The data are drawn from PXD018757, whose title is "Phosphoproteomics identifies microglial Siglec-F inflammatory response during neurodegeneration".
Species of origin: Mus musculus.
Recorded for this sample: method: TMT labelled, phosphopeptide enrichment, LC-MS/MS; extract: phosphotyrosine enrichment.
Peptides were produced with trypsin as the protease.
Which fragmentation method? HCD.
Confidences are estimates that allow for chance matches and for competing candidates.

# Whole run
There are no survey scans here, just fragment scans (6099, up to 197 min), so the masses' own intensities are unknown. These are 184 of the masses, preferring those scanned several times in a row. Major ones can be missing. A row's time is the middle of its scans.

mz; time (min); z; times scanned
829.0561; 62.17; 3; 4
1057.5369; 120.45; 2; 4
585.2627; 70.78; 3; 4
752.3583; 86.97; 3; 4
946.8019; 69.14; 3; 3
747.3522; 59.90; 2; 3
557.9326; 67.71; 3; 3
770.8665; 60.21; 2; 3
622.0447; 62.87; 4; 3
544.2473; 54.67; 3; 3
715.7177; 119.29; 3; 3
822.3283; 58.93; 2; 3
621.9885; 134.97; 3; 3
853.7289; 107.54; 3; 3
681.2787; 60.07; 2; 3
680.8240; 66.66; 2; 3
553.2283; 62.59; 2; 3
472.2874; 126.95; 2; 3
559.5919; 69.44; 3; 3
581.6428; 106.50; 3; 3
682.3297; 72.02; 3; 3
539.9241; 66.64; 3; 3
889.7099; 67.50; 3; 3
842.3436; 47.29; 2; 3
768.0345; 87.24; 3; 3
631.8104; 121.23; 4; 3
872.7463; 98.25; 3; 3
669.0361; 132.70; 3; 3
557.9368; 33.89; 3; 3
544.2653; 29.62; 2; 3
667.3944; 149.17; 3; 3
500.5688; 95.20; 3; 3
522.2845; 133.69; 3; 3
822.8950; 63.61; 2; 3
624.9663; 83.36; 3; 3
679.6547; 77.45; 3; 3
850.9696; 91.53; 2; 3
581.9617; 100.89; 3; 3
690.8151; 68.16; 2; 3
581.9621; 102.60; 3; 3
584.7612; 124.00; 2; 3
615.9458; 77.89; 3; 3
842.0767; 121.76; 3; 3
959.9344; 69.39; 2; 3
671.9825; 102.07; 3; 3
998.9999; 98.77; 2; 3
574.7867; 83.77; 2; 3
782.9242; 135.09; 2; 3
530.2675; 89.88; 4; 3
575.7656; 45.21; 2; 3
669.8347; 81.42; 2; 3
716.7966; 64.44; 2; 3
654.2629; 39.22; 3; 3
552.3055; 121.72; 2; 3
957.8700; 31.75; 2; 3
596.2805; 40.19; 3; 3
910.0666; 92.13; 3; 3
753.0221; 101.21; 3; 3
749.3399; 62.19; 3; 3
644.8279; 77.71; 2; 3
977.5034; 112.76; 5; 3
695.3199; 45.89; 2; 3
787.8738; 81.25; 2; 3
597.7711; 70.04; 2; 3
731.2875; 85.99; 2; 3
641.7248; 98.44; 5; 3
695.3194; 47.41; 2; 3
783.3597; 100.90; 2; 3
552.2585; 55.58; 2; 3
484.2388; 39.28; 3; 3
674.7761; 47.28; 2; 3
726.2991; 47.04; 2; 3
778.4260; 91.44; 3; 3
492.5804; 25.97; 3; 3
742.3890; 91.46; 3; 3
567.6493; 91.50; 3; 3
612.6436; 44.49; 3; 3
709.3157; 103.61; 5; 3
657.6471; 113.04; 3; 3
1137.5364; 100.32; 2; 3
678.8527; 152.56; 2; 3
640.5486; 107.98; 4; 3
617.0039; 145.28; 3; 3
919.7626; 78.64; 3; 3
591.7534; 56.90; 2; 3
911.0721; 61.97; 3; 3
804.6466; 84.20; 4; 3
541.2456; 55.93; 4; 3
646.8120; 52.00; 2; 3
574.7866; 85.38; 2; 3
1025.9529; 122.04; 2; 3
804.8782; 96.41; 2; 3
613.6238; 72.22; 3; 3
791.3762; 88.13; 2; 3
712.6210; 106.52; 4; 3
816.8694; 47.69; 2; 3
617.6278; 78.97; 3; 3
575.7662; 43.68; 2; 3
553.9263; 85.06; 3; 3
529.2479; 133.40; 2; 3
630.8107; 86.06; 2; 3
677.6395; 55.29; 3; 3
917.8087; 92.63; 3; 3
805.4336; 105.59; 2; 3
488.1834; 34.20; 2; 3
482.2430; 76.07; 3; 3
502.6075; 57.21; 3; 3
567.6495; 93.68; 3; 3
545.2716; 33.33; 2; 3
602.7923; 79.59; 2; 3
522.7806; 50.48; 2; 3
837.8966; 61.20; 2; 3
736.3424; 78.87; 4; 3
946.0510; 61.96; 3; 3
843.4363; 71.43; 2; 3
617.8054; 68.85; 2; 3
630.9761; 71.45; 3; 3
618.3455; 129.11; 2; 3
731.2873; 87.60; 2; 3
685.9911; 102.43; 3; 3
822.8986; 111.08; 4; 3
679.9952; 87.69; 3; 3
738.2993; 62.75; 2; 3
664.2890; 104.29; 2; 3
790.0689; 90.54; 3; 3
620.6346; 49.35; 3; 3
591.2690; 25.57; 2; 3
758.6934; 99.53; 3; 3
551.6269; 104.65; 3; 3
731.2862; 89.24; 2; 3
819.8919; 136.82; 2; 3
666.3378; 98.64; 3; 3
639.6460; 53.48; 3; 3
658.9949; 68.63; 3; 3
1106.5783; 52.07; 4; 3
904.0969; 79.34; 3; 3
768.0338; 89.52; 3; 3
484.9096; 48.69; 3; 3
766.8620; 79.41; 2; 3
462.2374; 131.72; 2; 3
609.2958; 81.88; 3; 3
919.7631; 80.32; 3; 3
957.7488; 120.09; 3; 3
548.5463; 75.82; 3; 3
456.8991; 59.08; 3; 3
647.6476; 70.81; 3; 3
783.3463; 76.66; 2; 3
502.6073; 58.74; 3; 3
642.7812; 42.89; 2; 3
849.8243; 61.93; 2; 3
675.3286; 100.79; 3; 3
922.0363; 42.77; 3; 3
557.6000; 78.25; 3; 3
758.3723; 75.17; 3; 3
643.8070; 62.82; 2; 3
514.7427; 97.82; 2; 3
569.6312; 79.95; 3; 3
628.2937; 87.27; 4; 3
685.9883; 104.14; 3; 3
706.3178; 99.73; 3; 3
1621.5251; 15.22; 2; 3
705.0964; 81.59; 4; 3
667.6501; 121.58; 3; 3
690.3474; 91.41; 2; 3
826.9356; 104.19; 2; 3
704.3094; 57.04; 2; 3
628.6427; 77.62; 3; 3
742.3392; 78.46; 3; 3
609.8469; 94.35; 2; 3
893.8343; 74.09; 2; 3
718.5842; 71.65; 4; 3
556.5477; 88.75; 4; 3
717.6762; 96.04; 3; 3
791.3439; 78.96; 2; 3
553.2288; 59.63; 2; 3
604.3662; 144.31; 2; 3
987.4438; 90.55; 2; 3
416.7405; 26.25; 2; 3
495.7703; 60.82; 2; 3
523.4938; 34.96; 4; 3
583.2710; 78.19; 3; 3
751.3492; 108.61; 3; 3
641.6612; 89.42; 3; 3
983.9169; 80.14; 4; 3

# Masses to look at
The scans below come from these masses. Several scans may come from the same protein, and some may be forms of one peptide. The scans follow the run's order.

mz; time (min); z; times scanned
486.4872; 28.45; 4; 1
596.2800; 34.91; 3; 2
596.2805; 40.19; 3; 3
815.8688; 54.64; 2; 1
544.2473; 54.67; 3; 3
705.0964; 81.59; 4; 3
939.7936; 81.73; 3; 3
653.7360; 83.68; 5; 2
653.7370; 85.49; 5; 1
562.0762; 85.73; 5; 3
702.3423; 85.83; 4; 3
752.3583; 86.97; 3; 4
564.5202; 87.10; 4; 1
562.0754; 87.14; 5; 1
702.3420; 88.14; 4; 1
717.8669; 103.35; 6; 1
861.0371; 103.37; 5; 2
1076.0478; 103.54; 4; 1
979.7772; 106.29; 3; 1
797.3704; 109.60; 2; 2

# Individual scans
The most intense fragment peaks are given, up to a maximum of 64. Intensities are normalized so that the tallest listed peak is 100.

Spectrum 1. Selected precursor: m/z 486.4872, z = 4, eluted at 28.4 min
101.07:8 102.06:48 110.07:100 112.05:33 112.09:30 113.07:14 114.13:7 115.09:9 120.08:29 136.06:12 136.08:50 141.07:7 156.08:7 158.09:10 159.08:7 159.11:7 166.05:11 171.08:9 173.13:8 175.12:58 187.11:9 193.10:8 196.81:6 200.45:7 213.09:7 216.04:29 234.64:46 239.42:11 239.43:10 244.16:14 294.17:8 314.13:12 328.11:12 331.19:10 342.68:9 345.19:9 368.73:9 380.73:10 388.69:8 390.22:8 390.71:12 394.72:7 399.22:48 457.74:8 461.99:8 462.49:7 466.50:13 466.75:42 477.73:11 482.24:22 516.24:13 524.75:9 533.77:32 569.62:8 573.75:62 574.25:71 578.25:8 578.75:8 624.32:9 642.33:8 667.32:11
Assignments: y1 +R at 175.12; y3(2+) +HR at 234.64; y5(2+) +SE at 342.68; y6(2+) +I at 399.22; y8(2+) +Y(+79.97)D at 578.25; b4(2+) at 345.19; b5(2+) +V at 394.72; b6(2+) +Y(+79.97) at 516.24; b7(2+) +D at 573.75; y1-NH3 at 158.09; y5-NH3 at 667.32; y6-H2O(2+) at 390.22; parent-H3PO4(4+) at 461.99; internal-SV-CO at 159.11; internal-SV at 187.11; internal-HR at 294.17; immonium E at 102.06; immonium H at 110.07; immonium R-NH3 at 112.09; immonium Y at 136.08; immonium Y(ph) at 216.04; b7(2+)+i at 574.25; y8(2+)+i at 578.75
Peptide candidates:
#1 (+229.16)-RESSVY(+79.97)DISEHRR, confident
Protein: Glutamate receptor ionotropic, NMDA 2B (Grin2b, Q01097)

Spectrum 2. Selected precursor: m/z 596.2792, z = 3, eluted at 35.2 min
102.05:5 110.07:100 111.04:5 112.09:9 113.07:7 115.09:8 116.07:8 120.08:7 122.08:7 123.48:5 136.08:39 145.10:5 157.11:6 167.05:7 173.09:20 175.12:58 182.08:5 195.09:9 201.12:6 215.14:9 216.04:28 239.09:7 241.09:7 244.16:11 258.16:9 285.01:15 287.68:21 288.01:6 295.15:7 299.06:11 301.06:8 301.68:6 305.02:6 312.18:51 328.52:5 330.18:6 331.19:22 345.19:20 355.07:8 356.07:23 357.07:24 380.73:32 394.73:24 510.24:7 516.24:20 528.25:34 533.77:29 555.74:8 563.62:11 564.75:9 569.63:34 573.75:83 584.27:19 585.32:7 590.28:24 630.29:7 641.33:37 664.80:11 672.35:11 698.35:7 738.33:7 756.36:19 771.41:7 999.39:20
Against scan 1, the neutral mass is about 156.10 Da lighter. The peaks in common include scan 1's b4(2+), b5(2+), b6(2+), b7(2+) and y1.
Assignments: y1 +R at 175.12; y2 +H at 312.18; y4 +SE at 528.25; y5 +I at 641.33; y6 +D at 756.36; y7 +Y(+79.97) at 999.39; b2(2+) +(+229.16)-RE at 258.16; b3(2+) +S at 301.68; b4(2+) +S at 345.19; b5(2+) +V at 394.73; b6(2+) +Y(+79.97) at 516.24; b7(2+) +D at 573.75; b8(2+) +I at 630.29; b10(2+) +SE at 738.33; y1-H2O at 157.11; y2-NH3 at 295.15; y4-H2O at 510.24; b3-NH3 at 585.32; b4-NH3 at 672.35; b5-NH3 at 771.41; b7-H2O(2+) at 564.75; b9-H2O(2+) at 664.80; parent-H3PO4(3+) at 563.62; parent-H2O(3+) at 590.28; internal-IS at 201.12; immonium E at 102.05; immonium H at 110.07; immonium R-NH3 at 112.09; immonium Y at 136.08; immonium Y(ph) at 216.04
Peptide candidates:
#1 (+229.16)-RESSVY(+79.97)DISEHR, confident
Protein: Glutamate receptor ionotropic, NMDA 2B (Grin2b, Q01097)

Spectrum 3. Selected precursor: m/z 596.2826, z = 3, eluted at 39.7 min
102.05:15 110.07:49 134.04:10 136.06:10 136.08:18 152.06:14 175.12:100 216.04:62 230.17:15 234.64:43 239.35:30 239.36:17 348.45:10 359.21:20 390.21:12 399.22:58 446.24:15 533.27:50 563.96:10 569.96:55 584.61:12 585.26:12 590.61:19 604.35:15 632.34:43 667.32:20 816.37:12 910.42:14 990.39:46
Against scan 1, the neutral mass is about 156.09 Da lighter. The peaks in common include that scan's y1, y3(2+) and y6(2+).
Assignments: y1 +R at 175.12; y3(2+) +HR at 234.64; y6(2+) +ISE at 399.22; b1 +(+229.16)-E at 359.21; b2 +S at 446.24; b3 +S at 533.27; b4 +V at 632.34; b6 +Y(+79.97)D at 990.39; y5-NH3 at 667.32; y6-H2O(2+) at 390.21; a4 at 604.35; immonium E at 102.05; immonium H at 110.07; immonium Y at 136.08; immonium Y(ph) at 216.04; whole tag at 230.17
Peptide candidates:
#1 (+229.16)-ESSVY(+79.97)DISEHRR, probable
#2 (+229.16)-ESSVYDIS(+79.97)EHRR, unlikely
These differ only in where the modification sits.
Protein: Glutamate receptor ionotropic, NMDA 2B (Grin2b, Q01097)

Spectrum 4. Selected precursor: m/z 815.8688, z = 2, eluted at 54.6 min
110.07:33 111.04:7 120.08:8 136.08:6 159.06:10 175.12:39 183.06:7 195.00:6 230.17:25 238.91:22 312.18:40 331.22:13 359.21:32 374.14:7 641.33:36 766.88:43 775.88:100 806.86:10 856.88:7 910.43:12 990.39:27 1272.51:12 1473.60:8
Compared with scan 2, the neutral mass is about 156.09 Da lighter. Recurring here: scan 2's y1, y2 and y5.
Assignments: y1 +R at 175.12; y2 +H at 312.18; y5 +ISE at 641.33; y10 at 1272.51; b1 +(+229.16)-E at 359.21; b6 at 990.39; a1 at 331.22; parent-H3PO4(2+) at 766.88; parent-H2O(2+) at 806.86; immonium H at 110.07; immonium Y at 136.08; whole tag at 230.17
Peptide candidates:
#1 (+229.16)-ESSVY(+79.97)DISEHR, likely
#2 (+229.16)-ES(+79.97)SVYDISEHR, unlikely
#3 (+229.16)-ESS(+79.97)VYDISEHR, unlikely
These differ only in where the modification sits.
Protein: Glutamate receptor ionotropic, NMDA 2B (Grin2b, Q01097)

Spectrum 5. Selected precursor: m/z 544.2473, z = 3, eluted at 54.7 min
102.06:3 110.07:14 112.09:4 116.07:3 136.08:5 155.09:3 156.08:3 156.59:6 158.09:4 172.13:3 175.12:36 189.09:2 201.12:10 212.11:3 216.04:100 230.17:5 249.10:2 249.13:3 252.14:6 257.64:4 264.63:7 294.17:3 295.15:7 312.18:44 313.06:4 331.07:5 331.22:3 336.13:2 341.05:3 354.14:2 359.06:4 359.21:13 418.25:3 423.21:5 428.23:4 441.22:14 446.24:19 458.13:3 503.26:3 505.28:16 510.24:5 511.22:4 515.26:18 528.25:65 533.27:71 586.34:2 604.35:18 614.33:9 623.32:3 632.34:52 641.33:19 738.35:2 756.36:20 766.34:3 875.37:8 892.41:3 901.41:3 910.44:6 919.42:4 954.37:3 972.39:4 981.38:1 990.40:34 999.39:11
Relative to scan 2, the neutral mass is about 156.10 Da lighter. The peaks in common include that scan's y1, y2, y4, y5, y6 and y7.
Assignments: y1 +R at 175.12; y2 +H at 312.18; y2(2+) at 156.59; y3 +E at 441.22; y4 +S at 528.25; y4(2+) at 264.63; y5 +I at 641.33; y6 +D at 756.36; y7 +Y(+79.97) at 999.39; b1 +(+229.16)-E at 359.21; b2 +S at 446.24; b3 +S at 533.27; b4 +V at 632.34; b5 +Y(+79.97) at 875.37; b6 +D at 990.40; y1-NH3 at 158.09; y2-H2O at 294.17; y2-NH3 at 295.15; y3-H2O at 423.21; y3-H2O(2+) at 212.11; y4-H2O at 510.24; y4-NH3 at 511.22; y5-H2O at 623.32; y6-H2O at 738.35; y7-H2O at 981.38; b2-H2O at 428.23; b3-H2O at 515.26; b4-H2O at 614.33; b6-H2O at 972.39; a1 at 331.22; a2 at 418.25; a3 at 505.28; a4 at 604.35; internal-IS at 201.12; internal-Y(+79.97)D-CO at 331.07; internal-SEH-H2O at 336.13; internal-SEH at 354.14; internal-Y(+79.97)D at 359.06; internal-VY(+79.97)D at 458.13; immonium E at 102.06; immonium H at 110.07; immonium R-NH3 at 112.09; immonium Y at 136.08; immonium Y(ph) at 216.04; whole tag at 230.17
Peptide candidates:
#1 (+229.16)-ESSVY(+79.97)DISEHR, confident
Protein: Glutamate receptor ionotropic, NMDA 2B (Grin2b, Q01097)

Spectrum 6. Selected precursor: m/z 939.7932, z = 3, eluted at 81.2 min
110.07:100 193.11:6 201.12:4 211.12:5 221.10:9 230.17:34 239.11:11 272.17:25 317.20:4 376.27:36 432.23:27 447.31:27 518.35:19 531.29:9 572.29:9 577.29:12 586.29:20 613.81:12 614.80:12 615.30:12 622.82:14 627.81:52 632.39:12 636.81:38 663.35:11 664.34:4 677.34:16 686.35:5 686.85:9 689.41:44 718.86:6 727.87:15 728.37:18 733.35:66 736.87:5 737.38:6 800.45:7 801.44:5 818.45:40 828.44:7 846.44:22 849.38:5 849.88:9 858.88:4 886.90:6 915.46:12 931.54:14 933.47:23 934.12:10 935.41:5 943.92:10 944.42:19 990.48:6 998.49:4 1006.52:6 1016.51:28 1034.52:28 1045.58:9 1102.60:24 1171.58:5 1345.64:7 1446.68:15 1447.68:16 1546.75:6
Assignments: y1 +K(+229.16) at 376.27; y2 +A at 447.31; y3 +A at 518.35; y4 +N at 632.39; y5 +G at 689.41; y6 +E at 818.45; y7 +I at 931.54; y8 +N at 1045.58; y9 +G at 1102.60; y10 +Y(+79.97) at 1345.64; y11 +T at 1446.68; b1 +(+229.16)-S at 317.20; b2 +D at 432.23; b3 +V at 531.29; b5 +SD at 733.35; b6 +I at 846.44; b7 +S at 933.47; b8 +T at 1034.52; b9 +H at 1171.58; b9(2+) at 586.29; b10(2+) +T at 636.81; b11(2+) +V at 686.35; b12(2+) +T at 736.87; b14(2+) +Y(+79.97)G at 886.90; b15(2+) +N at 943.92; y6-H2O at 800.45; b7-H2O at 915.46; b8-H2O at 1016.51; b9-H2O(2+) at 577.29; b10-H2O(2+) at 627.81; b11-H2O(2+) at 677.34; b12-H2O(2+) at 727.87; b13-H2O(2+) at 849.38; b15-NH3(2+) at 935.41; a8 at 1006.52; parent-NH3(3+) at 934.12; internal-IS at 201.12; internal-TH-CO at 211.12; internal-TH-H2O at 221.10; internal-TH at 239.11; immonium H at 110.07; whole tag at 230.17; b12-H2O(2+)+i at 728.37; b12(2+)+i at 737.38; b13-H2O(2+)+i at 849.88; b15(2+)+i at 944.42; y11+i at 1447.68
Peptide candidates:
#1 (+229.16)-SDVSDISTHTVTY(+79.97)GNIEGNAAK(+229.16), confident
Protein: Glutamate receptor ionotropic, NMDA 2B (Grin2b, Q01097)

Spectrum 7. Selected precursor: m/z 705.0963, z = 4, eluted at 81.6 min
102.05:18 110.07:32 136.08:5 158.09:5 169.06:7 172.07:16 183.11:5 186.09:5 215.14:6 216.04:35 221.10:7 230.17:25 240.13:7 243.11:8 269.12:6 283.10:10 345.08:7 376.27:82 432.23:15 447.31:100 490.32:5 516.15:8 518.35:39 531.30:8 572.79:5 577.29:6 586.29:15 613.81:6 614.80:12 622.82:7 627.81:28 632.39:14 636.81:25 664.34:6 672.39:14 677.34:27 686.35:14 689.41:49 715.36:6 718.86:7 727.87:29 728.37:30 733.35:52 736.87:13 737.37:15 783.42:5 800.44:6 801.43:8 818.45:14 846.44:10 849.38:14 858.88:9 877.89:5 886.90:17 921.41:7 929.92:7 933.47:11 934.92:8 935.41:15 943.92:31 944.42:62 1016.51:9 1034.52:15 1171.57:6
The same neutral mass as scan 6, in a different charge state and at about the same time. Shared peaks include scan 6's b14(2+), b15(2+), y1, y2, y3, y4, y5 and y6.
Assignments: y1 +K(+229.16) at 376.27; y2 +A at 447.31; y3 +A at 518.35; y4 +N at 632.39; y5 +G at 689.41; y6 +E at 818.45; b2 +(+229.16)-SD at 432.23; b3 +V at 531.30; b5 +SD at 733.35; b6 +I at 846.44; b7 +S at 933.47; b8 +T at 1034.52; b9 +H at 1171.57; b9(2+) at 586.29; b10(2+) +T at 636.81; b11(2+) +V at 686.35; b12(2+) +T at 736.87; b14(2+) +Y(+79.97)G at 886.90; b15(2+) +N at 943.92; y5-NH3 at 672.39; y6-H2O at 800.44; y6-NH3 at 801.43; b8-H2O at 1016.51; b9-H2O(2+) at 577.29; b10-H2O(2+) at 627.81; b11-H2O(2+) at 677.34; b12-H2O(2+) at 727.87; b13-H2O(2+) at 849.38; b14-H2O(2+) at 877.89; b15-H2O(2+) at 934.92; internal-NA-CO at 158.09; internal-GN at 172.07; internal-NA at 186.09; internal-GNA at 243.11; internal-TY(+79.97) at 345.08; internal-TY(+79.97)GN at 516.15; immonium E at 102.05; immonium H at 110.07; immonium Y at 136.08; immonium Y(ph) at 216.04; whole tag at 230.17; b12-H2O(2+)+i at 728.37; b12(2+)+i at 737.37; b15-H2O(2+)+i at 935.41; b15(2+)+i at 944.42
Peptide candidates:
#1 (+229.16)-SDVSDISTHTVTY(+79.97)GNIEGNAAK(+229.16), probable
Protein: Glutamate receptor ionotropic, NMDA 2B (Grin2b, Q01097)

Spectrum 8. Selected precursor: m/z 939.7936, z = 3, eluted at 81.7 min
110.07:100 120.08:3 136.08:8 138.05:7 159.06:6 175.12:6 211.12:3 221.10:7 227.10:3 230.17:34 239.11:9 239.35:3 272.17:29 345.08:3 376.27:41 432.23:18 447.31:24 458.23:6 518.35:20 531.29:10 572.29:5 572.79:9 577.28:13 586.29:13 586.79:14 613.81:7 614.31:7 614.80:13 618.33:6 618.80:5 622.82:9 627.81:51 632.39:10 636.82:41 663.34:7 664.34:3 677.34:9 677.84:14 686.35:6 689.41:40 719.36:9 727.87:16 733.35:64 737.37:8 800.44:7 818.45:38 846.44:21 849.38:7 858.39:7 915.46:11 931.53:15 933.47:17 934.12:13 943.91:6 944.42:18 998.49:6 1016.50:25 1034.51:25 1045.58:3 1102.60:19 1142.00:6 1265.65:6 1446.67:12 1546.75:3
Assignments: y1 +K(+229.16) at 376.27; y2 +A at 447.31; y3 +A at 518.35; y4 +N at 632.39; y5 +G at 689.41; y6 +E at 818.45; y7 +I at 931.53; y8 +N at 1045.58; y9 +G at 1102.60; y10 +Y at 1265.65; b2 +(+229.16)-SD at 432.23; b3 +V at 531.29; b4 +S at 618.33; b5 +D at 733.35; b6 +I at 846.44; b7 +S at 933.47; b8 +T at 1034.51; b9(2+) +H at 586.29; b13(2+) at 858.39; b15(2+) +GN at 943.91; y6-H2O at 800.44; b7-H2O at 915.46; b8-H2O at 1016.50; b9-H2O(2+) at 577.28; b10-H3PO4(2+) at 627.81; b11-H3PO4(2+) at 677.34; b12-H3PO4(2+) at 727.87; b13-H2O(2+) at 849.38; b19-NH3(2+) at 1142.00; parent-NH3(3+) at 934.12; internal-TH-CO at 211.12; internal-TH-H2O at 221.10; internal-TH at 239.11; immonium H at 110.07; immonium Y at 136.08; whole tag at 230.17; b9(2+)+i at 586.79; b11-H3PO4(2+)+i at 677.84
Peptide candidates:
#1 (+229.16)-SDVSDISTHT(+79.97)VTYGNIEGNAAK(+229.16), possible
#2 (+229.16)-SDVSDISTHTVT(+79.97)YGNIEGNAAK(+229.16), unlikely
#3 (+229.16)-SDVSDISTHTVTY(+79.97)GNIEGNAAK(+229.16), unlikely
These differ only in where the modification sits.
Protein: Glutamate receptor ionotropic, NMDA 2B (Grin2b, Q01097)

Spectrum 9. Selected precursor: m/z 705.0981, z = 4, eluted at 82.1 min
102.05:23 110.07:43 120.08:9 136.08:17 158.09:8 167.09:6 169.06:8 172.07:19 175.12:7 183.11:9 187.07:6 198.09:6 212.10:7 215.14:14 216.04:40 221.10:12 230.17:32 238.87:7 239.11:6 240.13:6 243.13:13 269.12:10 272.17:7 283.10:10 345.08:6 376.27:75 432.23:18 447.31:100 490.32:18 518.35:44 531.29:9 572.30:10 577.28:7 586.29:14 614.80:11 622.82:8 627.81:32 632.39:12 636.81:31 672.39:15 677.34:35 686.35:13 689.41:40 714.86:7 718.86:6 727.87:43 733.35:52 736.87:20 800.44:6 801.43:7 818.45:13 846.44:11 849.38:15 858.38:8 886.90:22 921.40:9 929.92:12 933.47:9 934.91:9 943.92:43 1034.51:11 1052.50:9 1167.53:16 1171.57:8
The same neutral mass as scan 6, at another charge. Shared peaks include that scan's b14(2+), b15(2+), y1, y2, y3, y4, y5 and y6.
Assignments: y1 +K(+229.16) at 376.27; y2 +A at 447.31; y3 +A at 518.35; y4 +N at 632.39; y5 +G at 689.41; y6 +E at 818.45; b2 +(+229.16)-SD at 432.23; b3 +V at 531.29; b5 +SD at 733.35; b6 +I at 846.44; b7 +S at 933.47; b8 +T at 1034.51; b9 +H at 1171.57; b9(2+) at 586.29; b10(2+) +T at 636.81; b11(2+) +V at 686.35; b12(2+) +T at 736.87; b13(2+) +Y(+79.97) at 858.38; b14(2+) +G at 886.90; b15(2+) +N at 943.92; y5-NH3 at 672.39; y6-H2O at 800.44; y6-NH3 at 801.43; b9-H2O(2+) at 577.28; b10-H2O(2+) at 627.81; b11-H2O(2+) at 677.34; b12-H2O(2+) at 727.87; b13-H2O(2+) at 849.38; b15-H2O(2+) at 934.91; internal-EG-H2O at 169.06; internal-GN at 172.07; internal-EG at 187.07; internal-IE-CO at 215.14; internal-TH-H2O at 221.10; internal-TH at 239.11; internal-IE at 243.13; internal-TY(+79.97) at 345.08; immonium E at 102.05; immonium H at 110.07; immonium Y at 136.08; immonium Y(ph) at 216.04; whole tag at 230.17
Peptide candidates:
#1 (+229.16)-SDVSDISTHTVTY(+79.97)GNIEGNAAK(+229.16), confident
Protein: Glutamate receptor ionotropic, NMDA 2B (Grin2b, Q01097)

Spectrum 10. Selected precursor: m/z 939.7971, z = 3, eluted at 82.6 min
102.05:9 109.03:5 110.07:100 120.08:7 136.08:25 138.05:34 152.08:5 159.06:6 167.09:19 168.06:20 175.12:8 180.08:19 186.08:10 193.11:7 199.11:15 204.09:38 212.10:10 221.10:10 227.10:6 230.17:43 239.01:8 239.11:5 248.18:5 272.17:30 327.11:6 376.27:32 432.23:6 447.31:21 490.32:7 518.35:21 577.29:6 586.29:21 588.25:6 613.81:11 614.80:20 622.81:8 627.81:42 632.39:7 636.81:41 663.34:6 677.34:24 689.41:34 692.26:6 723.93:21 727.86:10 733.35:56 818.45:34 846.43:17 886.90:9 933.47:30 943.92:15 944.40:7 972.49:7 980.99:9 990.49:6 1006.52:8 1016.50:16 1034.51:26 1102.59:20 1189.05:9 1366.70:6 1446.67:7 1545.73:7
The same neutral mass as scan 9, at another charge and at about the same time. A modification may sit on another residue here, which would move the fragments between the two sites. Shared peaks include scan 9's b14(2+), b15(2+), y1, y2, y3, y4, y5 and y6.
Assignments: y1 +K(+229.16) at 376.27; y2 +A at 447.31; y3 +A at 518.35; y4 +N at 632.39; y5 +G at 689.41; y6 +E at 818.45; y9 +GNI at 1102.59; y11 +TY at 1366.70; b2 +(+229.16)-SD at 432.23; b5 +VSD at 733.35; b6 +I at 846.43; b7 +S at 933.47; b8 +T at 1034.51; b9(2+) +H at 586.29; b14(2+) at 886.90; b15(2+) +N at 943.92; b8-H2O at 1016.50; b9-H2O(2+) at 577.29; b10-H3PO4(2+) at 627.81; b11-H3PO4(2+) at 677.34; b12-H3PO4(2+) at 727.86; a8 at 1006.52; internal-TH-H2O at 221.10; internal-TH at 239.11; immonium E at 102.05; immonium H at 110.07; immonium Y at 136.08; whole tag at 230.17
Peptide candidates:
#1 (+229.16)-SDVSDISTHT(+79.97)VTYGNIEGNAAK(+229.16), likely
#2 (+229.16)-SDVSDISTHTVTY(+79.97)GNIEGNAAK(+229.16), unlikely
These differ only in where the modification sits.
Protein: Glutamate receptor ionotropic, NMDA 2B (Grin2b, Q01097)

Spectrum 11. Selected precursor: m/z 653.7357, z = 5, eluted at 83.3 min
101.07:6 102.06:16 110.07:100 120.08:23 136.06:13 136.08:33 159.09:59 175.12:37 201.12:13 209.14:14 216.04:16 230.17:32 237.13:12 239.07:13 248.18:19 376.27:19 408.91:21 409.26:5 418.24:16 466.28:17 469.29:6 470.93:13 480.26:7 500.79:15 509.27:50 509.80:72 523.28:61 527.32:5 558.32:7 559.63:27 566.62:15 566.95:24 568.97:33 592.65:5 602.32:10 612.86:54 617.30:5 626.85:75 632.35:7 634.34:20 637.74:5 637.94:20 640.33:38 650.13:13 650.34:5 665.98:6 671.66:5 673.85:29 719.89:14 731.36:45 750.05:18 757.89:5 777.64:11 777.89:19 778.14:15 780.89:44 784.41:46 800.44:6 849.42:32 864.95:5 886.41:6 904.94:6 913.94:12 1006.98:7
Assignments: y1 +R at 175.12; y5(2+) at 509.27; y7(2+) +TD at 617.30; y8(2+) +L at 673.85; y9(2+) +D at 731.36; y10(2+) +V at 780.89; y11(2+) +H at 849.42; y11(3+) at 566.62; y12(2+) +E at 913.94; y13(2+) +W at 1006.98; y13(3+) at 671.66; b3(2+) +(+229.16)-TK(+229.16)E at 409.26; b4(2+) +N at 466.28; b5(2+) +S at 509.80; b6(2+) +P at 558.32; b7(2+) +H at 626.85; b7(3+) at 418.24; b8(2+) +W at 719.89; b8(3+) at 480.26; b9(2+) +E at 784.41; b9(3+) at 523.28; b10(3+) +H at 568.97; b12(3+) +VD at 640.33; b15(3+) +LTD at 750.05; y12-H2O(2+) at 904.94; b5-H2O(2+) at 500.79; parent-H2O(5+) at 650.13; parent-NH3(5+) at 650.34; internal-HV-CO at 209.14; internal-HV at 237.13; immonium E at 102.06; immonium H at 110.07; immonium Y at 136.08; immonium W at 159.09; immonium Y(ph) at 216.04; whole tag at 230.17; y11(3+)+i at 566.95
Peptide candidates:
#1 (+229.16)-TK(+229.16)ENSPHWEHVDLTDIY(+79.97)K(+229.16)ER, confident
Protein: Glutamate receptor ionotropic, NMDA 2B (Grin2b, Q01097)

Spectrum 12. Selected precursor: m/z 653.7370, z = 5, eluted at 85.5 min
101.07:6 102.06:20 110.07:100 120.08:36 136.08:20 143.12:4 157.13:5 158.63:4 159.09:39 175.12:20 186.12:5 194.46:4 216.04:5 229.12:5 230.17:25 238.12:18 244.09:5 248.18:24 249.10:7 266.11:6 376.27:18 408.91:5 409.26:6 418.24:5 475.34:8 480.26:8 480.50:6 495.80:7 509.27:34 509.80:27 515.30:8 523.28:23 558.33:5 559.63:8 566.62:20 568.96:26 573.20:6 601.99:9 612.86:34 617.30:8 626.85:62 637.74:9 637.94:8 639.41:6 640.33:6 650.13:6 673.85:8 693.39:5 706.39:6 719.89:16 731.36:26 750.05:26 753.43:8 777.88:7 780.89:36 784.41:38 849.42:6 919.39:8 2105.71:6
The same precursor as scan 11, but 2 min later. Shared peaks include that scan's y1, y5(2+), y7(2+), y8(2+), y9(2+), y10(2+), y11(2+) and y11(3+).
Assignments: y1 +R at 175.12; y5(2+) at 509.27; y7(2+) +TD at 617.30; y8(2+) +L at 673.85; y9(2+) +D at 731.36; y10(2+) +V at 780.89; y11(2+) +H at 849.42; y11(3+) at 566.62; b3(2+) +(+229.16)-TK(+229.16)E at 409.26; b5(2+) +NS at 509.80; b6(2+) +P at 558.33; b7(2+) +H at 626.85; b7(3+) at 418.24; b8(2+) +W at 719.89; b8(3+) at 480.26; b9(2+) +E at 784.41; b9(3+) at 523.28; b10(3+) +H at 568.96; b11(3+) +V at 601.99; b12(3+) +D at 640.33; b15(3+) +LTD at 750.05; parent-H2O(5+) at 650.13; internal-DL at 229.12; internal-EN at 244.09; internal-TDIY(+79.97) at 573.20; immonium E at 102.06; immonium H at 110.07; immonium Y at 136.08; immonium W at 159.09; immonium Y(ph) at 216.04; whole tag at 230.17
Peptide candidates:
#1 (+229.16)-TK(+229.16)ENSPHWEHVDLTDIY(+79.97)K(+229.16)ER, confident
Protein: Glutamate receptor ionotropic, NMDA 2B (Grin2b, Q01097)

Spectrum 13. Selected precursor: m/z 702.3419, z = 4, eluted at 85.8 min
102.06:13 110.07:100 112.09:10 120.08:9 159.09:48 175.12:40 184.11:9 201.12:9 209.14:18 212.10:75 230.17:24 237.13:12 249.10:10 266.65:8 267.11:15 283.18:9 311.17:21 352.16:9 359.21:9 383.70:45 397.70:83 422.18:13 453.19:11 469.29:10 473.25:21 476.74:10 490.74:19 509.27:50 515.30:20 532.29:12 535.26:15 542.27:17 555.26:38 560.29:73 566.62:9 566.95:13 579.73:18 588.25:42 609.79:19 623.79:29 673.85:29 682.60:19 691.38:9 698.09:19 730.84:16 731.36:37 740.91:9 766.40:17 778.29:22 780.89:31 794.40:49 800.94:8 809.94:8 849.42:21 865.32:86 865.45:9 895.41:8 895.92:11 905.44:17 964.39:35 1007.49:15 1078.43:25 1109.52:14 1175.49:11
Compared with scan 11, the neutral mass is about 458.30 Da lighter. Recurring here: scan 11's y1, y5(2+), y8(2+), y9(2+), y10(2+), y11(2+) and y11(3+). Shifted by that mass, divided by the ion's charge: that scan's b7(2+) to 397.70 (b5(2+) here), b8(2+) to 490.74 (b6(2+) here), b9(2+) to 555.26 (b7(2+) here).
Assignments: y1 +R at 175.12; y5(2+) at 509.27; y8(2+) +LTD at 673.85; y9(2+) +D at 731.36; y10(2+) +V at 780.89; y11(2+) +H at 849.42; y11(3+) at 566.62; b1 +(+229.16)-E at 359.21; b2 +N at 473.25; b3 +S at 560.29; b5 +PH at 794.40; b5(2+) at 397.70; b6(2+) +W at 490.74; b7 +E at 1109.52; b7(2+) at 555.26; b8(2+) +H at 623.79; b10(2+) +VD at 730.84; b13(2+) +LTD at 895.41; b3-H2O at 542.27; a3 at 532.29; a5 at 766.40; parent-NH3(4+) at 698.09; internal-HV-CO at 209.14; internal-HV at 237.13; internal-EH-H2O at 249.10; internal-EH at 267.11; internal-HVD at 352.16; internal-HWE at 453.19; immonium E at 102.06; immonium H at 110.07; immonium R-NH3 at 112.09; immonium W at 159.09; whole tag at 230.17; y11(3+)+i at 566.95; b13(2+)+i at 895.92
Peptide candidates:
#1 (+229.16)-ENSPHWEHVDLTDIY(+79.97)K(+229.16)ER, confident
Protein: Glutamate receptor ionotropic, NMDA 2B (Grin2b, Q01097)

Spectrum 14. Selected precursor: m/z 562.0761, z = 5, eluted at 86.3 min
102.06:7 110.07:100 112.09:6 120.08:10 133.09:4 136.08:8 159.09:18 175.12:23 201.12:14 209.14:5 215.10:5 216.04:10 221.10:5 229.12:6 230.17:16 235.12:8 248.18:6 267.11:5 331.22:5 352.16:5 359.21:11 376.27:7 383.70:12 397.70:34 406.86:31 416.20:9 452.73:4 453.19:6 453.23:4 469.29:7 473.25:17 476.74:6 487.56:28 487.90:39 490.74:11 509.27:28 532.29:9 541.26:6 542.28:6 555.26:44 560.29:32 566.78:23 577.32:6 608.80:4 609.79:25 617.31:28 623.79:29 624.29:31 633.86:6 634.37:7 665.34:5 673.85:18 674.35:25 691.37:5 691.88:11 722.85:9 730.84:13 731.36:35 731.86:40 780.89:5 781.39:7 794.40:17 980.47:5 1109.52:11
The same neutral mass as scan 13, in a different charge state and at about the same time. The peaks in common include that scan's b7(2+), b8(2+), b10(2+), y1, y5(2+), y8(2+), y9(2+) and y10(2+).
Assignments: y1 +R at 175.12; y3(2+) +K(+229.16)E at 331.22; y4(2+) +Y(+79.97) at 452.73; y5(2+) +I at 509.27; y6(2+) +D at 566.78; y7(2+) +T at 617.31; y8(2+) +L at 673.85; y9(2+) +D at 731.36; y10(2+) +V at 780.89; b1 +(+229.16)-E at 359.21; b2 +N at 473.25; b3 +S at 560.29; b5 +PH at 794.40; b5(2+) at 397.70; b6 +W at 980.47; b6(2+) at 490.74; b7 +E at 1109.52; b7(2+) at 555.26; b8(2+) +H at 623.79; b8(3+) at 416.20; b10(2+) +VD at 730.84; b10(3+) at 487.56; y8-NH3(2+) at 665.34; y9-NH3(2+) at 722.85; b3-H2O at 542.28; a3 at 532.29; internal-DL-CO at 201.12; internal-VD at 215.10; internal-DL at 229.12; internal-PH at 235.12; internal-EH at 267.11; internal-HVD at 352.16; internal-HWE at 453.19; immonium E at 102.06; immonium H at 110.07; immonium R-NH3 at 112.09; immonium Y at 136.08; immonium W at 159.09; immonium Y(ph) at 216.04; whole tag at 230.17; y4(2+)+i at 453.23; b10(3+)+i at 487.90; b8(2+)+i at 624.29; y8(2+)+i at 674.35; y9(2+)+i at 731.86; y10(2+)+i at 781.39
Peptide candidates:
#1 (+229.16)-ENSPHWEHVDLTDIY(+79.97)K(+229.16)ER, confident
Protein: Glutamate receptor ionotropic, NMDA 2B (Grin2b, Q01097)

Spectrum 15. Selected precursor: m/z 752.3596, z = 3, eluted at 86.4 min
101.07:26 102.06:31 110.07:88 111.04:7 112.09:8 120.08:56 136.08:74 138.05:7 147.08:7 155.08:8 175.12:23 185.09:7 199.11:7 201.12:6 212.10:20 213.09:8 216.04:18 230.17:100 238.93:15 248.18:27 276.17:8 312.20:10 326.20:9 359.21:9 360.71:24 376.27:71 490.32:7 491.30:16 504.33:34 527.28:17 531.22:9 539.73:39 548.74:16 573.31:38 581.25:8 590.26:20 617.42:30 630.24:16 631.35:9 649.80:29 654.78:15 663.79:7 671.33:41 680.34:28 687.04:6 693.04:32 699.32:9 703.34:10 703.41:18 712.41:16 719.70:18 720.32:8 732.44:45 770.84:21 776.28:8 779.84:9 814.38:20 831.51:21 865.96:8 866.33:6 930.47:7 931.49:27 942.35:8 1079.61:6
Assignments: y1 +K(+229.16) at 376.27; y2 +Q at 504.33; y3 +L at 617.42; y4 +D at 732.44; y5 +V at 831.51; y11(3+) at 581.25; b3(2+) +(+229.16)-RQH at 326.20; b4-H3PO4(2+) at 360.71; b6-H3PO4(2+) at 539.73; b7-H3PO4(2+) at 590.26; b7-H2O(2+) at 630.24; b8-H3PO4(2+) at 663.79; b10-H3PO4(2+) at 770.84; parent-H3PO4(3+) at 719.70; immonium Q at 101.07; immonium H at 110.07; immonium R-NH3 at 112.09; immonium F at 120.08; immonium Y at 136.08; immonium Y(ph) at 216.04; whole tag at 230.17
Peptide candidates:
#1 (+229.16)-RQHS(+79.97)Y(+79.97)DTFVDLQK(+229.16), probable
Protein: Glutamate receptor ionotropic, NMDA 2B (Grin2b, Q01097)

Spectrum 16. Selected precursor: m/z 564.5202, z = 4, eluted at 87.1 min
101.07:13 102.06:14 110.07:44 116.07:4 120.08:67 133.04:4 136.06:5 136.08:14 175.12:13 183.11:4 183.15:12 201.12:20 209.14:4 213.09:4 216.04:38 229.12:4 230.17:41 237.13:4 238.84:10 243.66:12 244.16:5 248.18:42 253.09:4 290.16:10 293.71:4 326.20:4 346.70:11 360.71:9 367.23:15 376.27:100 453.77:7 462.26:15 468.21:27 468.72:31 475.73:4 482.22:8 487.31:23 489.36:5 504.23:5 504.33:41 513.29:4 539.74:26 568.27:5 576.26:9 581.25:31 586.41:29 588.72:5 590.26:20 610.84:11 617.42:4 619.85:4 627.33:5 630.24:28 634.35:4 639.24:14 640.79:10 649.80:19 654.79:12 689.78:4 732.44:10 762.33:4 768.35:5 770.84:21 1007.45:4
The same neutral mass as scan 15, in a different charge state. Recurring here: that scan's b3(2+), y1, y2, y3, y4 and y11(3+).
Assignments: y1 +K(+229.16) at 376.27; y2 +Q at 504.33; y3 +L at 617.42; y4 +D at 732.44; y11(3+) at 581.25; b3(2+) +(+229.16)-RQH at 326.20; b6(2+) +S(+79.97)Y(+79.97)D at 588.72; b7(2+) +T at 639.24; y2-NH3 at 487.31; y2-NH3(2+) at 244.16; b4-H3PO4(2+) at 360.71; b5-H3PO4(2+) at 482.22; b6-H3PO4(2+) at 539.74; b7-H3PO4(2+) at 590.26; b7-H2O(2+) at 630.24; b10-H3PO4(2+) at 770.84; internal-DL-CO at 201.12; internal-DL at 229.12; immonium Q at 101.07; immonium H at 110.07; immonium F at 120.08; immonium Y at 136.08; immonium Y(ph) at 216.04; whole tag at 230.17
Peptide candidates:
#1 (+229.16)-RQHS(+79.97)Y(+79.97)DTFVDLQK(+229.16), confident
Protein: Glutamate receptor ionotropic, NMDA 2B (Grin2b, Q01097)

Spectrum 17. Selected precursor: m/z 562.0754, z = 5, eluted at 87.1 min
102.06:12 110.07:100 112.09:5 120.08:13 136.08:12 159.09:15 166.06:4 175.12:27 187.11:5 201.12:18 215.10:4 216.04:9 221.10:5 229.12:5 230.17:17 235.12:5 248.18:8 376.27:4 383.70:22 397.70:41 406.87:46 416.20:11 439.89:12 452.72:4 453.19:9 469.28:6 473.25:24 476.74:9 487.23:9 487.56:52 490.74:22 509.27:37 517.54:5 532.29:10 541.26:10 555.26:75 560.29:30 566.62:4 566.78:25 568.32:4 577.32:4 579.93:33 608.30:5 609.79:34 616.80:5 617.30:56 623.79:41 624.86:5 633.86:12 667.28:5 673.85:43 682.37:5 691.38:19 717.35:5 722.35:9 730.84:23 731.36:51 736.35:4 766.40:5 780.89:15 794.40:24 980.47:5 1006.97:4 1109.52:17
The same neutral mass as scan 13, at another charge. The peaks in common include scan 13's b8(2+), b10(2+), y1, y5(2+), y8(2+), y9(2+), y10(2+) and y11(3+).
Assignments: y1 +R at 175.12; y4(2+) +Y(+79.97)K(+229.16)E at 452.72; y5(2+) +I at 509.27; y6(2+) +D at 566.78; y7(2+) +T at 617.30; y8(2+) +L at 673.85; y9(2+) +D at 731.36; y10(2+) +V at 780.89; y11(3+) +H at 566.62; y13(2+) +WE at 1006.97; y14(3+) +H at 717.35; b2 +(+229.16)-EN at 473.25; b3 +S at 560.29; b5 +PH at 794.40; b5(2+) at 397.70; b6 +W at 980.47; b6(2+) at 490.74; b7 +E at 1109.52; b7(2+) at 555.26; b8(2+) +H at 623.79; b8(3+) at 416.20; b10(2+) +VD at 730.84; b10(3+) at 487.56; y7-H2O(2+) at 608.30; y9-H2O(2+) at 722.35; a3 at 532.29; a5 at 766.40; internal-VD-CO at 187.11; internal-DL-CO at 201.12; internal-VD at 215.10; internal-DL at 229.12; internal-PH at 235.12; internal-HWE at 453.19; immonium E at 102.06; immonium H at 110.07; immonium R-NH3 at 112.09; immonium Y at 136.08; immonium W at 159.09; immonium Y(ph) at 216.04; whole tag at 230.17
Peptide candidates:
#1 (+229.16)-ENSPHWEHVDLTDIY(+79.97)K(+229.16)ER, confident
Protein: Glutamate receptor ionotropic, NMDA 2B (Grin2b, Q01097)

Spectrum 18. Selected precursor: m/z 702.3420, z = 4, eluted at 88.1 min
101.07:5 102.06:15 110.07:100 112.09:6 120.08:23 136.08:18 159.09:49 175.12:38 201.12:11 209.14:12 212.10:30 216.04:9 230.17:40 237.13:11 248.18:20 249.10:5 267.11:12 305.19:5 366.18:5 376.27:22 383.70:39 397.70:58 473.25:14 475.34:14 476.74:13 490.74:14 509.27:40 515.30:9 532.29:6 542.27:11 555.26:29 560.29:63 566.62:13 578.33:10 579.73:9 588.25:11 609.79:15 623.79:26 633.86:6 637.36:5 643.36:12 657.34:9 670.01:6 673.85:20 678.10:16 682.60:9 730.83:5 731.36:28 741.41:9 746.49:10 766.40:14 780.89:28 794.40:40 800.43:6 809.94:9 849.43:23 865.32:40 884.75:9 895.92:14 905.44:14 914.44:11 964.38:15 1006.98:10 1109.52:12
Same precursor as scan 13, but 2 min later. The peaks in common include scan 13's b10(2+), y1, y5(2+), y8(2+), y9(2+), y10(2+), y11(2+) and y11(3+).
Assignments: y1 +R at 175.12; y5(2+) at 509.27; y8(2+) +LTD at 673.85; y9(2+) +D at 731.36; y10(2+) +V at 780.89; y11(2+) +H at 849.43; y11(3+) at 566.62; y13(2+) +WE at 1006.98; b2 +(+229.16)-EN at 473.25; b3 +S at 560.29; b4 +P at 657.34; b5 +H at 794.40; b5(2+) at 397.70; b6(2+) +W at 490.74; b7 +E at 1109.52; b7(2+) at 555.26; b8(2+) +H at 623.79; b10(2+) +VD at 730.83; y12-NH3(2+) at 905.44; b3-H2O at 542.27; a3 at 532.29; a5 at 766.40; internal-HV-CO at 209.14; internal-HV at 237.13; internal-EH-H2O at 249.10; internal-EH at 267.11; internal-EHV at 366.18; immonium E at 102.06; immonium H at 110.07; immonium R-NH3 at 112.09; immonium Y at 136.08; immonium W at 159.09; immonium Y(ph) at 216.04; whole tag at 230.17
Peptide candidates:
#1 (+229.16)-ENSPHWEHVDLTDIY(+79.97)K(+229.16)ER, confident
Protein: Glutamate receptor ionotropic, NMDA 2B (Grin2b, Q01097)

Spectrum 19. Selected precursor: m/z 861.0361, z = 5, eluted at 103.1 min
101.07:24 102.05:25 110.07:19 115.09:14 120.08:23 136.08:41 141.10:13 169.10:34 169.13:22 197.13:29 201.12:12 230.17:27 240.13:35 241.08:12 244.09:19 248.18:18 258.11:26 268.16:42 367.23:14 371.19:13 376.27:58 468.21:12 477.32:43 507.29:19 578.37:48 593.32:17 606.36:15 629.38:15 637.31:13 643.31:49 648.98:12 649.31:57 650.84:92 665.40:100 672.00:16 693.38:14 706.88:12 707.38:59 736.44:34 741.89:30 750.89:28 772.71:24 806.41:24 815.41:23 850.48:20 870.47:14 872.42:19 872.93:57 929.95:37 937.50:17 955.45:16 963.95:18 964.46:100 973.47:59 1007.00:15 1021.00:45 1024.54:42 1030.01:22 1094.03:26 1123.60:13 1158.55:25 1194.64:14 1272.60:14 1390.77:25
Assignments: y1 +K(+229.16) at 376.27; y2 +T at 477.32; y3 +T at 578.37; y4 +S at 665.40; y5 +A at 736.44; y6 +N at 850.48; y7 +S at 937.50; y8 +S at 1024.54; y9 +V at 1123.60; y10 +A at 1194.64; y12 +PV at 1390.77; b6(2+) at 593.32; b7(2+) +D at 650.84; b8(2+) +I at 707.38; b9(2+) +S at 750.89; b11(2+) +ED at 872.93; b12(2+) +N at 929.95; b13(2+) +S at 973.47; b14(2+) +L at 1030.01; b15(2+) +Q at 1094.03; b16(2+) +E at 1158.55; b18(2+) +LD at 1272.60; y16-H2O(2+) at 870.47; b9-H2O(2+) at 741.89; b10-H2O(2+) at 806.41; b13-H2O(2+) at 964.46; b14-H2O(2+) at 1021.00; internal-PA-CO at 141.10; internal-PA at 169.10; internal-PV-CO at 169.13; internal-PV at 197.13; internal-IS at 201.12; internal-PAA at 240.13; internal-DQ at 244.09; internal-QE at 258.11; internal-APV at 268.16; internal-PVAV at 367.23; internal-LQE at 371.19; internal-PAAPVA at 507.29; immonium Q at 101.07; immonium E at 102.05; immonium Y at 136.08; whole tag at 230.17
Peptide candidates:
#1 (+229.16)-K(+229.16)AGNLY(+79.97)DISEDNSLQELDQPAAPVAVSSNASTTK(+229.16), confident
Protein: Glutamate receptor ionotropic, NMDA 2B (Grin2b, Q01097)

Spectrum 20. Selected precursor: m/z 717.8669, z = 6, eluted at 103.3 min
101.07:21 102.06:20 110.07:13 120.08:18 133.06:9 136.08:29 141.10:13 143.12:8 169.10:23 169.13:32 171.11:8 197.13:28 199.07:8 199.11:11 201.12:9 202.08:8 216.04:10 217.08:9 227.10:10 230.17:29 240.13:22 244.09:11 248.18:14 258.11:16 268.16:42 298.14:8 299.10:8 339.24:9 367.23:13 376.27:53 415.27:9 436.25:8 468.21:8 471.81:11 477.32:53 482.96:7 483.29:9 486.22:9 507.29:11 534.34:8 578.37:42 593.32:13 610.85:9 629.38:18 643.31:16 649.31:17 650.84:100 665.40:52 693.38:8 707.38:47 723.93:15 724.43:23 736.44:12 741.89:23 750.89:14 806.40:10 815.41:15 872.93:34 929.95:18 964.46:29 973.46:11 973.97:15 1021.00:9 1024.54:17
Assignments: y1 +K(+229.16) at 376.27; y2 +T at 477.32; y3 +T at 578.37; y4 +S at 665.40; y5 +A at 736.44; y8 +SSN at 1024.54; b4(2+) at 415.27; b5(2+) +L at 471.81; b6(2+) +Y(+79.97) at 593.32; b7(2+) +D at 650.84; b8(2+) +I at 707.38; b9(2+) +S at 750.89; b10(2+) +E at 815.41; b11(2+) +D at 872.93; b12(2+) +N at 929.95; b13(2+) +S at 973.46; b9-H2O(2+) at 741.89; b10-H2O(2+) at 806.40; b13-H2O(2+) at 964.46; b14-H2O(2+) at 1021.00; internal-PA-CO at 141.10; internal-VA-CO at 143.12; internal-PA at 169.10; internal-PV-CO at 169.13; internal-VA at 171.11; internal-PV at 197.13; internal-SE-H2O at 199.07; internal-IS at 201.12; internal-NS at 202.08; internal-SE at 217.08; internal-PAA at 240.13; internal-DQ at 244.09; internal-QE at 258.11; internal-APV at 268.16; internal-PVAV at 367.23; internal-PAAPV at 436.25; internal-QELD at 486.22; internal-PAAPVA at 507.29; immonium Q at 101.07; immonium E at 102.06; immonium Y at 136.08; immonium Y(ph) at 216.04; whole tag at 230.17; b13(2+)+i at 973.97
Peptide candidates:
#1 (+229.16)-K(+229.16)AGNLY(+79.97)DISEDNSLQELDQPAAPVAVSSNASTTK(+229.16) selected as M+1, likely
Protein: Glutamate receptor ionotropic, NMDA 2B (Grin2b, Q01097), if the peptide is right

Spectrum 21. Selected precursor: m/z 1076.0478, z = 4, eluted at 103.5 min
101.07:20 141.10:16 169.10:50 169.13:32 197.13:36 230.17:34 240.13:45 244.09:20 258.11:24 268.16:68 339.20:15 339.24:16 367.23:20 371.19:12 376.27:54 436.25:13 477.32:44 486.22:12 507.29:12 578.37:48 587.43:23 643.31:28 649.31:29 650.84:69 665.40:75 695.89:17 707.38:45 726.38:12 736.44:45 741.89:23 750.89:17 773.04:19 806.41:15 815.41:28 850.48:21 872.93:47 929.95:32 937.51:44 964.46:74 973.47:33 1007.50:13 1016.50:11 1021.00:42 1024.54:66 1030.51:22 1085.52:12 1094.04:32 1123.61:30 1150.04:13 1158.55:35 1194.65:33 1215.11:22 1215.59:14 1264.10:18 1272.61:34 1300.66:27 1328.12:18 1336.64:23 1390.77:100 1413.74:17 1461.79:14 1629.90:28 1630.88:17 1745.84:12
The same neutral mass as scan 19, in a different charge state and at about the same time. The peaks in common include that scan's y4, y5, y6, y7, y8, y9, y10 and y12.
Assignments: y1 +K(+229.16) at 376.27; y2 +T at 477.32; y3 +T at 578.37; y4 +S at 665.40; y5 +A at 736.44; y6 +N at 850.48; y7 +S at 937.51; y8 +S at 1024.54; y9 +V at 1123.61; y10 +A at 1194.65; y12 +PV at 1390.77; y12(2+) at 695.89; y13 +A at 1461.79; y15 +PA at 1629.90; b1 +(+229.16)-K(+229.16) at 587.43; b7 at 1300.66; b7(2+) at 650.84; b8 +I at 1413.74; b8(2+) at 707.38; b9(2+) +S at 750.89; b10(2+) +E at 815.41; b11(2+) +D at 872.93; b12(2+) +N at 929.95; b13(2+) +S at 973.47; b15(2+) +LQ at 1094.04; b16(2+) +E at 1158.55; b17(2+) +L at 1215.11; b18(2+) +D at 1272.61; b19(2+) +Q at 1336.64; b9-H2O(2+) at 741.89; b10-H2O(2+) at 806.41; b13-H2O(2+) at 964.46; b14-H2O(2+) at 1021.00; b15-NH3(2+) at 1085.52; b16-NH3(2+) at 1150.04; b18-NH3(2+) at 1264.10; b19-NH3(2+) at 1328.12; internal-PA-CO at 141.10; internal-PA at 169.10; internal-PV-CO at 169.13; internal-PV at 197.13; internal-PAA at 240.13; internal-DQ at 244.09; internal-QE at 258.11; internal-APV at 268.16; internal-AAPV at 339.20; internal-PVAV at 367.23; internal-LQE at 371.19; internal-PAAPV at 436.25; internal-QELD at 486.22; internal-PAAPVA at 507.29; immonium Q at 101.07; whole tag at 230.17
Peptide candidates:
#1 (+229.16)-K(+229.16)AGNLY(+79.97)DISEDNSLQELDQPAAPVAVSSNASTTK(+229.16), confident
Protein: Glutamate receptor ionotropic, NMDA 2B (Grin2b, Q01097)

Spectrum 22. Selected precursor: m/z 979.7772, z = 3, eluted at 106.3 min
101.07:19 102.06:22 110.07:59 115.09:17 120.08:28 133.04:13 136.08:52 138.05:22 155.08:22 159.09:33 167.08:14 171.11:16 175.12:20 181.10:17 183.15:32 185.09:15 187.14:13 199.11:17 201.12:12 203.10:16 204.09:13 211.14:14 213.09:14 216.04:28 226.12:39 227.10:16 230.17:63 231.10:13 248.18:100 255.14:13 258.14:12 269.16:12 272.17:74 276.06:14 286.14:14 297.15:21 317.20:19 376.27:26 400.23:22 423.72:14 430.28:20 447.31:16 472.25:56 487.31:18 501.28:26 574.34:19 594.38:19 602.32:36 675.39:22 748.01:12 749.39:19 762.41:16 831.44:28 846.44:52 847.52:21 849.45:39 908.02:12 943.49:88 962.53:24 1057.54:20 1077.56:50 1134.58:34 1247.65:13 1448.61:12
Assignments: y1 +R at 175.12; y2 +P at 272.17; y3 +Q at 400.23; y4 +T at 501.28; y5 +T at 602.32; y6 +F at 749.39; y7 +P at 846.44; y7(2+) at 423.72; y8 +P at 943.49; y8(2+) at 472.25; y9 +N at 1057.54; b1 +(+229.16)-S at 317.20; b2 +I at 430.28; b3 +G at 487.31; b4 +S at 574.34; b5 +T at 675.39; b6 +S at 762.41; b7 +S at 849.45; b8 +I at 962.53; b9 +D at 1077.56; b10 +G at 1134.58; y2-NH3 at 255.14; b7-H2O at 831.44; internal-IG at 171.11; internal-TT-H2O at 185.09; internal-SI at 201.12; internal-TT at 203.10; internal-QP at 226.12; internal-IGS at 258.14; internal-DC(+57.02) at 276.06; internal-IDG at 286.14; immonium Q at 101.07; immonium F at 120.08; immonium C(cam) at 133.04; immonium Y at 136.08; immonium Y(ph) at 216.04; whole tag at 230.17
Peptide candidates:
#1 (+229.16)-SIGSTSSIDGLY(+79.97)DC(+57.02)DNPPFTTQPR, confident
Protein: Glutamate receptor ionotropic, NMDA 2B (Grin2b, Q01097)

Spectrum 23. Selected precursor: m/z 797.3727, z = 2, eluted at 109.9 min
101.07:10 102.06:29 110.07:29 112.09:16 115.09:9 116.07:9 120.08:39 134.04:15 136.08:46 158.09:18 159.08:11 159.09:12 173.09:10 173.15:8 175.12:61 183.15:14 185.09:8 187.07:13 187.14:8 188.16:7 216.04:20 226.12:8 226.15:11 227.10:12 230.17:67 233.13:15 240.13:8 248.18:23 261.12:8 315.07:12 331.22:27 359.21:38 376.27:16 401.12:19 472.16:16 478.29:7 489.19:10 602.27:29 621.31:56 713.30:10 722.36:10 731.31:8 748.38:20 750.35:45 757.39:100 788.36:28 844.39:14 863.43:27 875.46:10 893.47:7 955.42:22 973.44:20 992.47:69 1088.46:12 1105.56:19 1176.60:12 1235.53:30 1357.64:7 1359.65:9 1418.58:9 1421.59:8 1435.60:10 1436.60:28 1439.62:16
Assignments: y1 +R at 175.12; y3 +AY(+79.97) at 489.19; y4 +L at 602.27; y5 +E at 731.31; y6 +I at 844.39; y7 +E at 973.44; y8 +D at 1088.46; y9 +F at 1235.53; b1 +(+229.16)-E at 359.21; b3 +FD at 621.31; b4 +E at 750.35; b5 +I at 863.43; b6 +E at 992.47; b7 +L at 1105.56; b8 +A at 1176.60; y1-NH3 at 158.09; y2-NH3 at 401.12; y3-NH3 at 472.16; y5-H2O at 713.30; y7-H2O at 955.42; a1 at 331.22; a2 at 478.29; a4 at 722.36; parent-H3PO4(2+) at 748.38; parent-H2O(2+) at 788.36; internal-AY(+79.97) at 315.07; immonium E at 102.06; immonium R-NH3 at 112.09; immonium F at 120.08; immonium Y at 136.08; immonium Y(ph) at 216.04; whole tag at 230.17
Peptide candidates:
#1 (+229.16)-EFDEIELAY(+79.97)R, confident
Protein: Glutamate receptor ionotropic, NMDA 2B (Grin2b, Q01097)

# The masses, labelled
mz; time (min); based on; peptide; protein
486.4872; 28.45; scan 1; (+229.16)-RESSVY(+79.97)DISEHRR; Grin2b
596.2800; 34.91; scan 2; (+229.16)-RESSVY(+79.97)DISEHR; Grin2b
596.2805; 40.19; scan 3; (+229.16)-ESSVY(+79.97)DISEHRR (site uncertain); Grin2b
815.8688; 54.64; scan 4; (+229.16)-ESSVY(+79.97)DISEHR (site uncertain); Grin2b
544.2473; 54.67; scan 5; (+229.16)-ESSVY(+79.97)DISEHR; Grin2b
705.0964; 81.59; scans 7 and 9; (+229.16)-SDVSDISTHTVTY(+79.97)GNIEGNAAK(+229.16); Grin2b
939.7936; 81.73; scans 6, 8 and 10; (+229.16)-SDVSDISTHTVTY(+79.97)GNIEGNAAK(+229.16); Grin2b
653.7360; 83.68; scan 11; (+229.16)-TK(+229.16)ENSPHWEHVDLTDIY(+79.97)K(+229.16)ER; Grin2b
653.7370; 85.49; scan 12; (+229.16)-TK(+229.16)ENSPHWEHVDLTDIY(+79.97)K(+229.16)ER; Grin2b
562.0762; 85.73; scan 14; (+229.16)-ENSPHWEHVDLTDIY(+79.97)K(+229.16)ER; Grin2b
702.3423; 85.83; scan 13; (+229.16)-ENSPHWEHVDLTDIY(+79.97)K(+229.16)ER; Grin2b
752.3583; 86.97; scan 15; (+229.16)-RQHS(+79.97)Y(+79.97)DTFVDLQK(+229.16); Grin2b
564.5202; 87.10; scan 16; (+229.16)-RQHS(+79.97)Y(+79.97)DTFVDLQK(+229.16); Grin2b
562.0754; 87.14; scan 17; (+229.16)-ENSPHWEHVDLTDIY(+79.97)K(+229.16)ER; Grin2b
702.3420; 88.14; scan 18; (+229.16)-ENSPHWEHVDLTDIY(+79.97)K(+229.16)ER; Grin2b
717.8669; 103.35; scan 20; (+229.16)-K(+229.16)AGNLY(+79.97)DISEDNSLQELDQPAAPVAVSSNASTTK(+229.16) selected as M+1 (uncertain); Grin2b, if the peptide is right
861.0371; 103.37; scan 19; (+229.16)-K(+229.16)AGNLY(+79.97)DISEDNSLQELDQPAAPVAVSSNASTTK(+229.16); Grin2b
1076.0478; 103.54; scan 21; (+229.16)-K(+229.16)AGNLY(+79.97)DISEDNSLQELDQPAAPVAVSSNASTTK(+229.16); Grin2b
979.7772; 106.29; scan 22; (+229.16)-SIGSTSSIDGLY(+79.97)DC(+57.02)DNPPFTTQPR; Grin2b
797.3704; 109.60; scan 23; (+229.16)-EFDEIELAY(+79.97)R; Grin2b

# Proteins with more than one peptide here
- Scans 1, 2, 3, 4, 5, 6, 7, 8, 9, 10, 11, 12, 13, 14, 15, 16, 17, 18, 19, 21, 22 and 23: 11 peptides of Glutamate receptor ionotropic, NMDA 2B (Grin2b, Q01097). These scans cover residues 927-939, 993-1016, 1058-1079, 1101-1110, 1139-1158, 1247-1280 and 1300-1312 of its 1482 residues. Scan 20 may belong here too.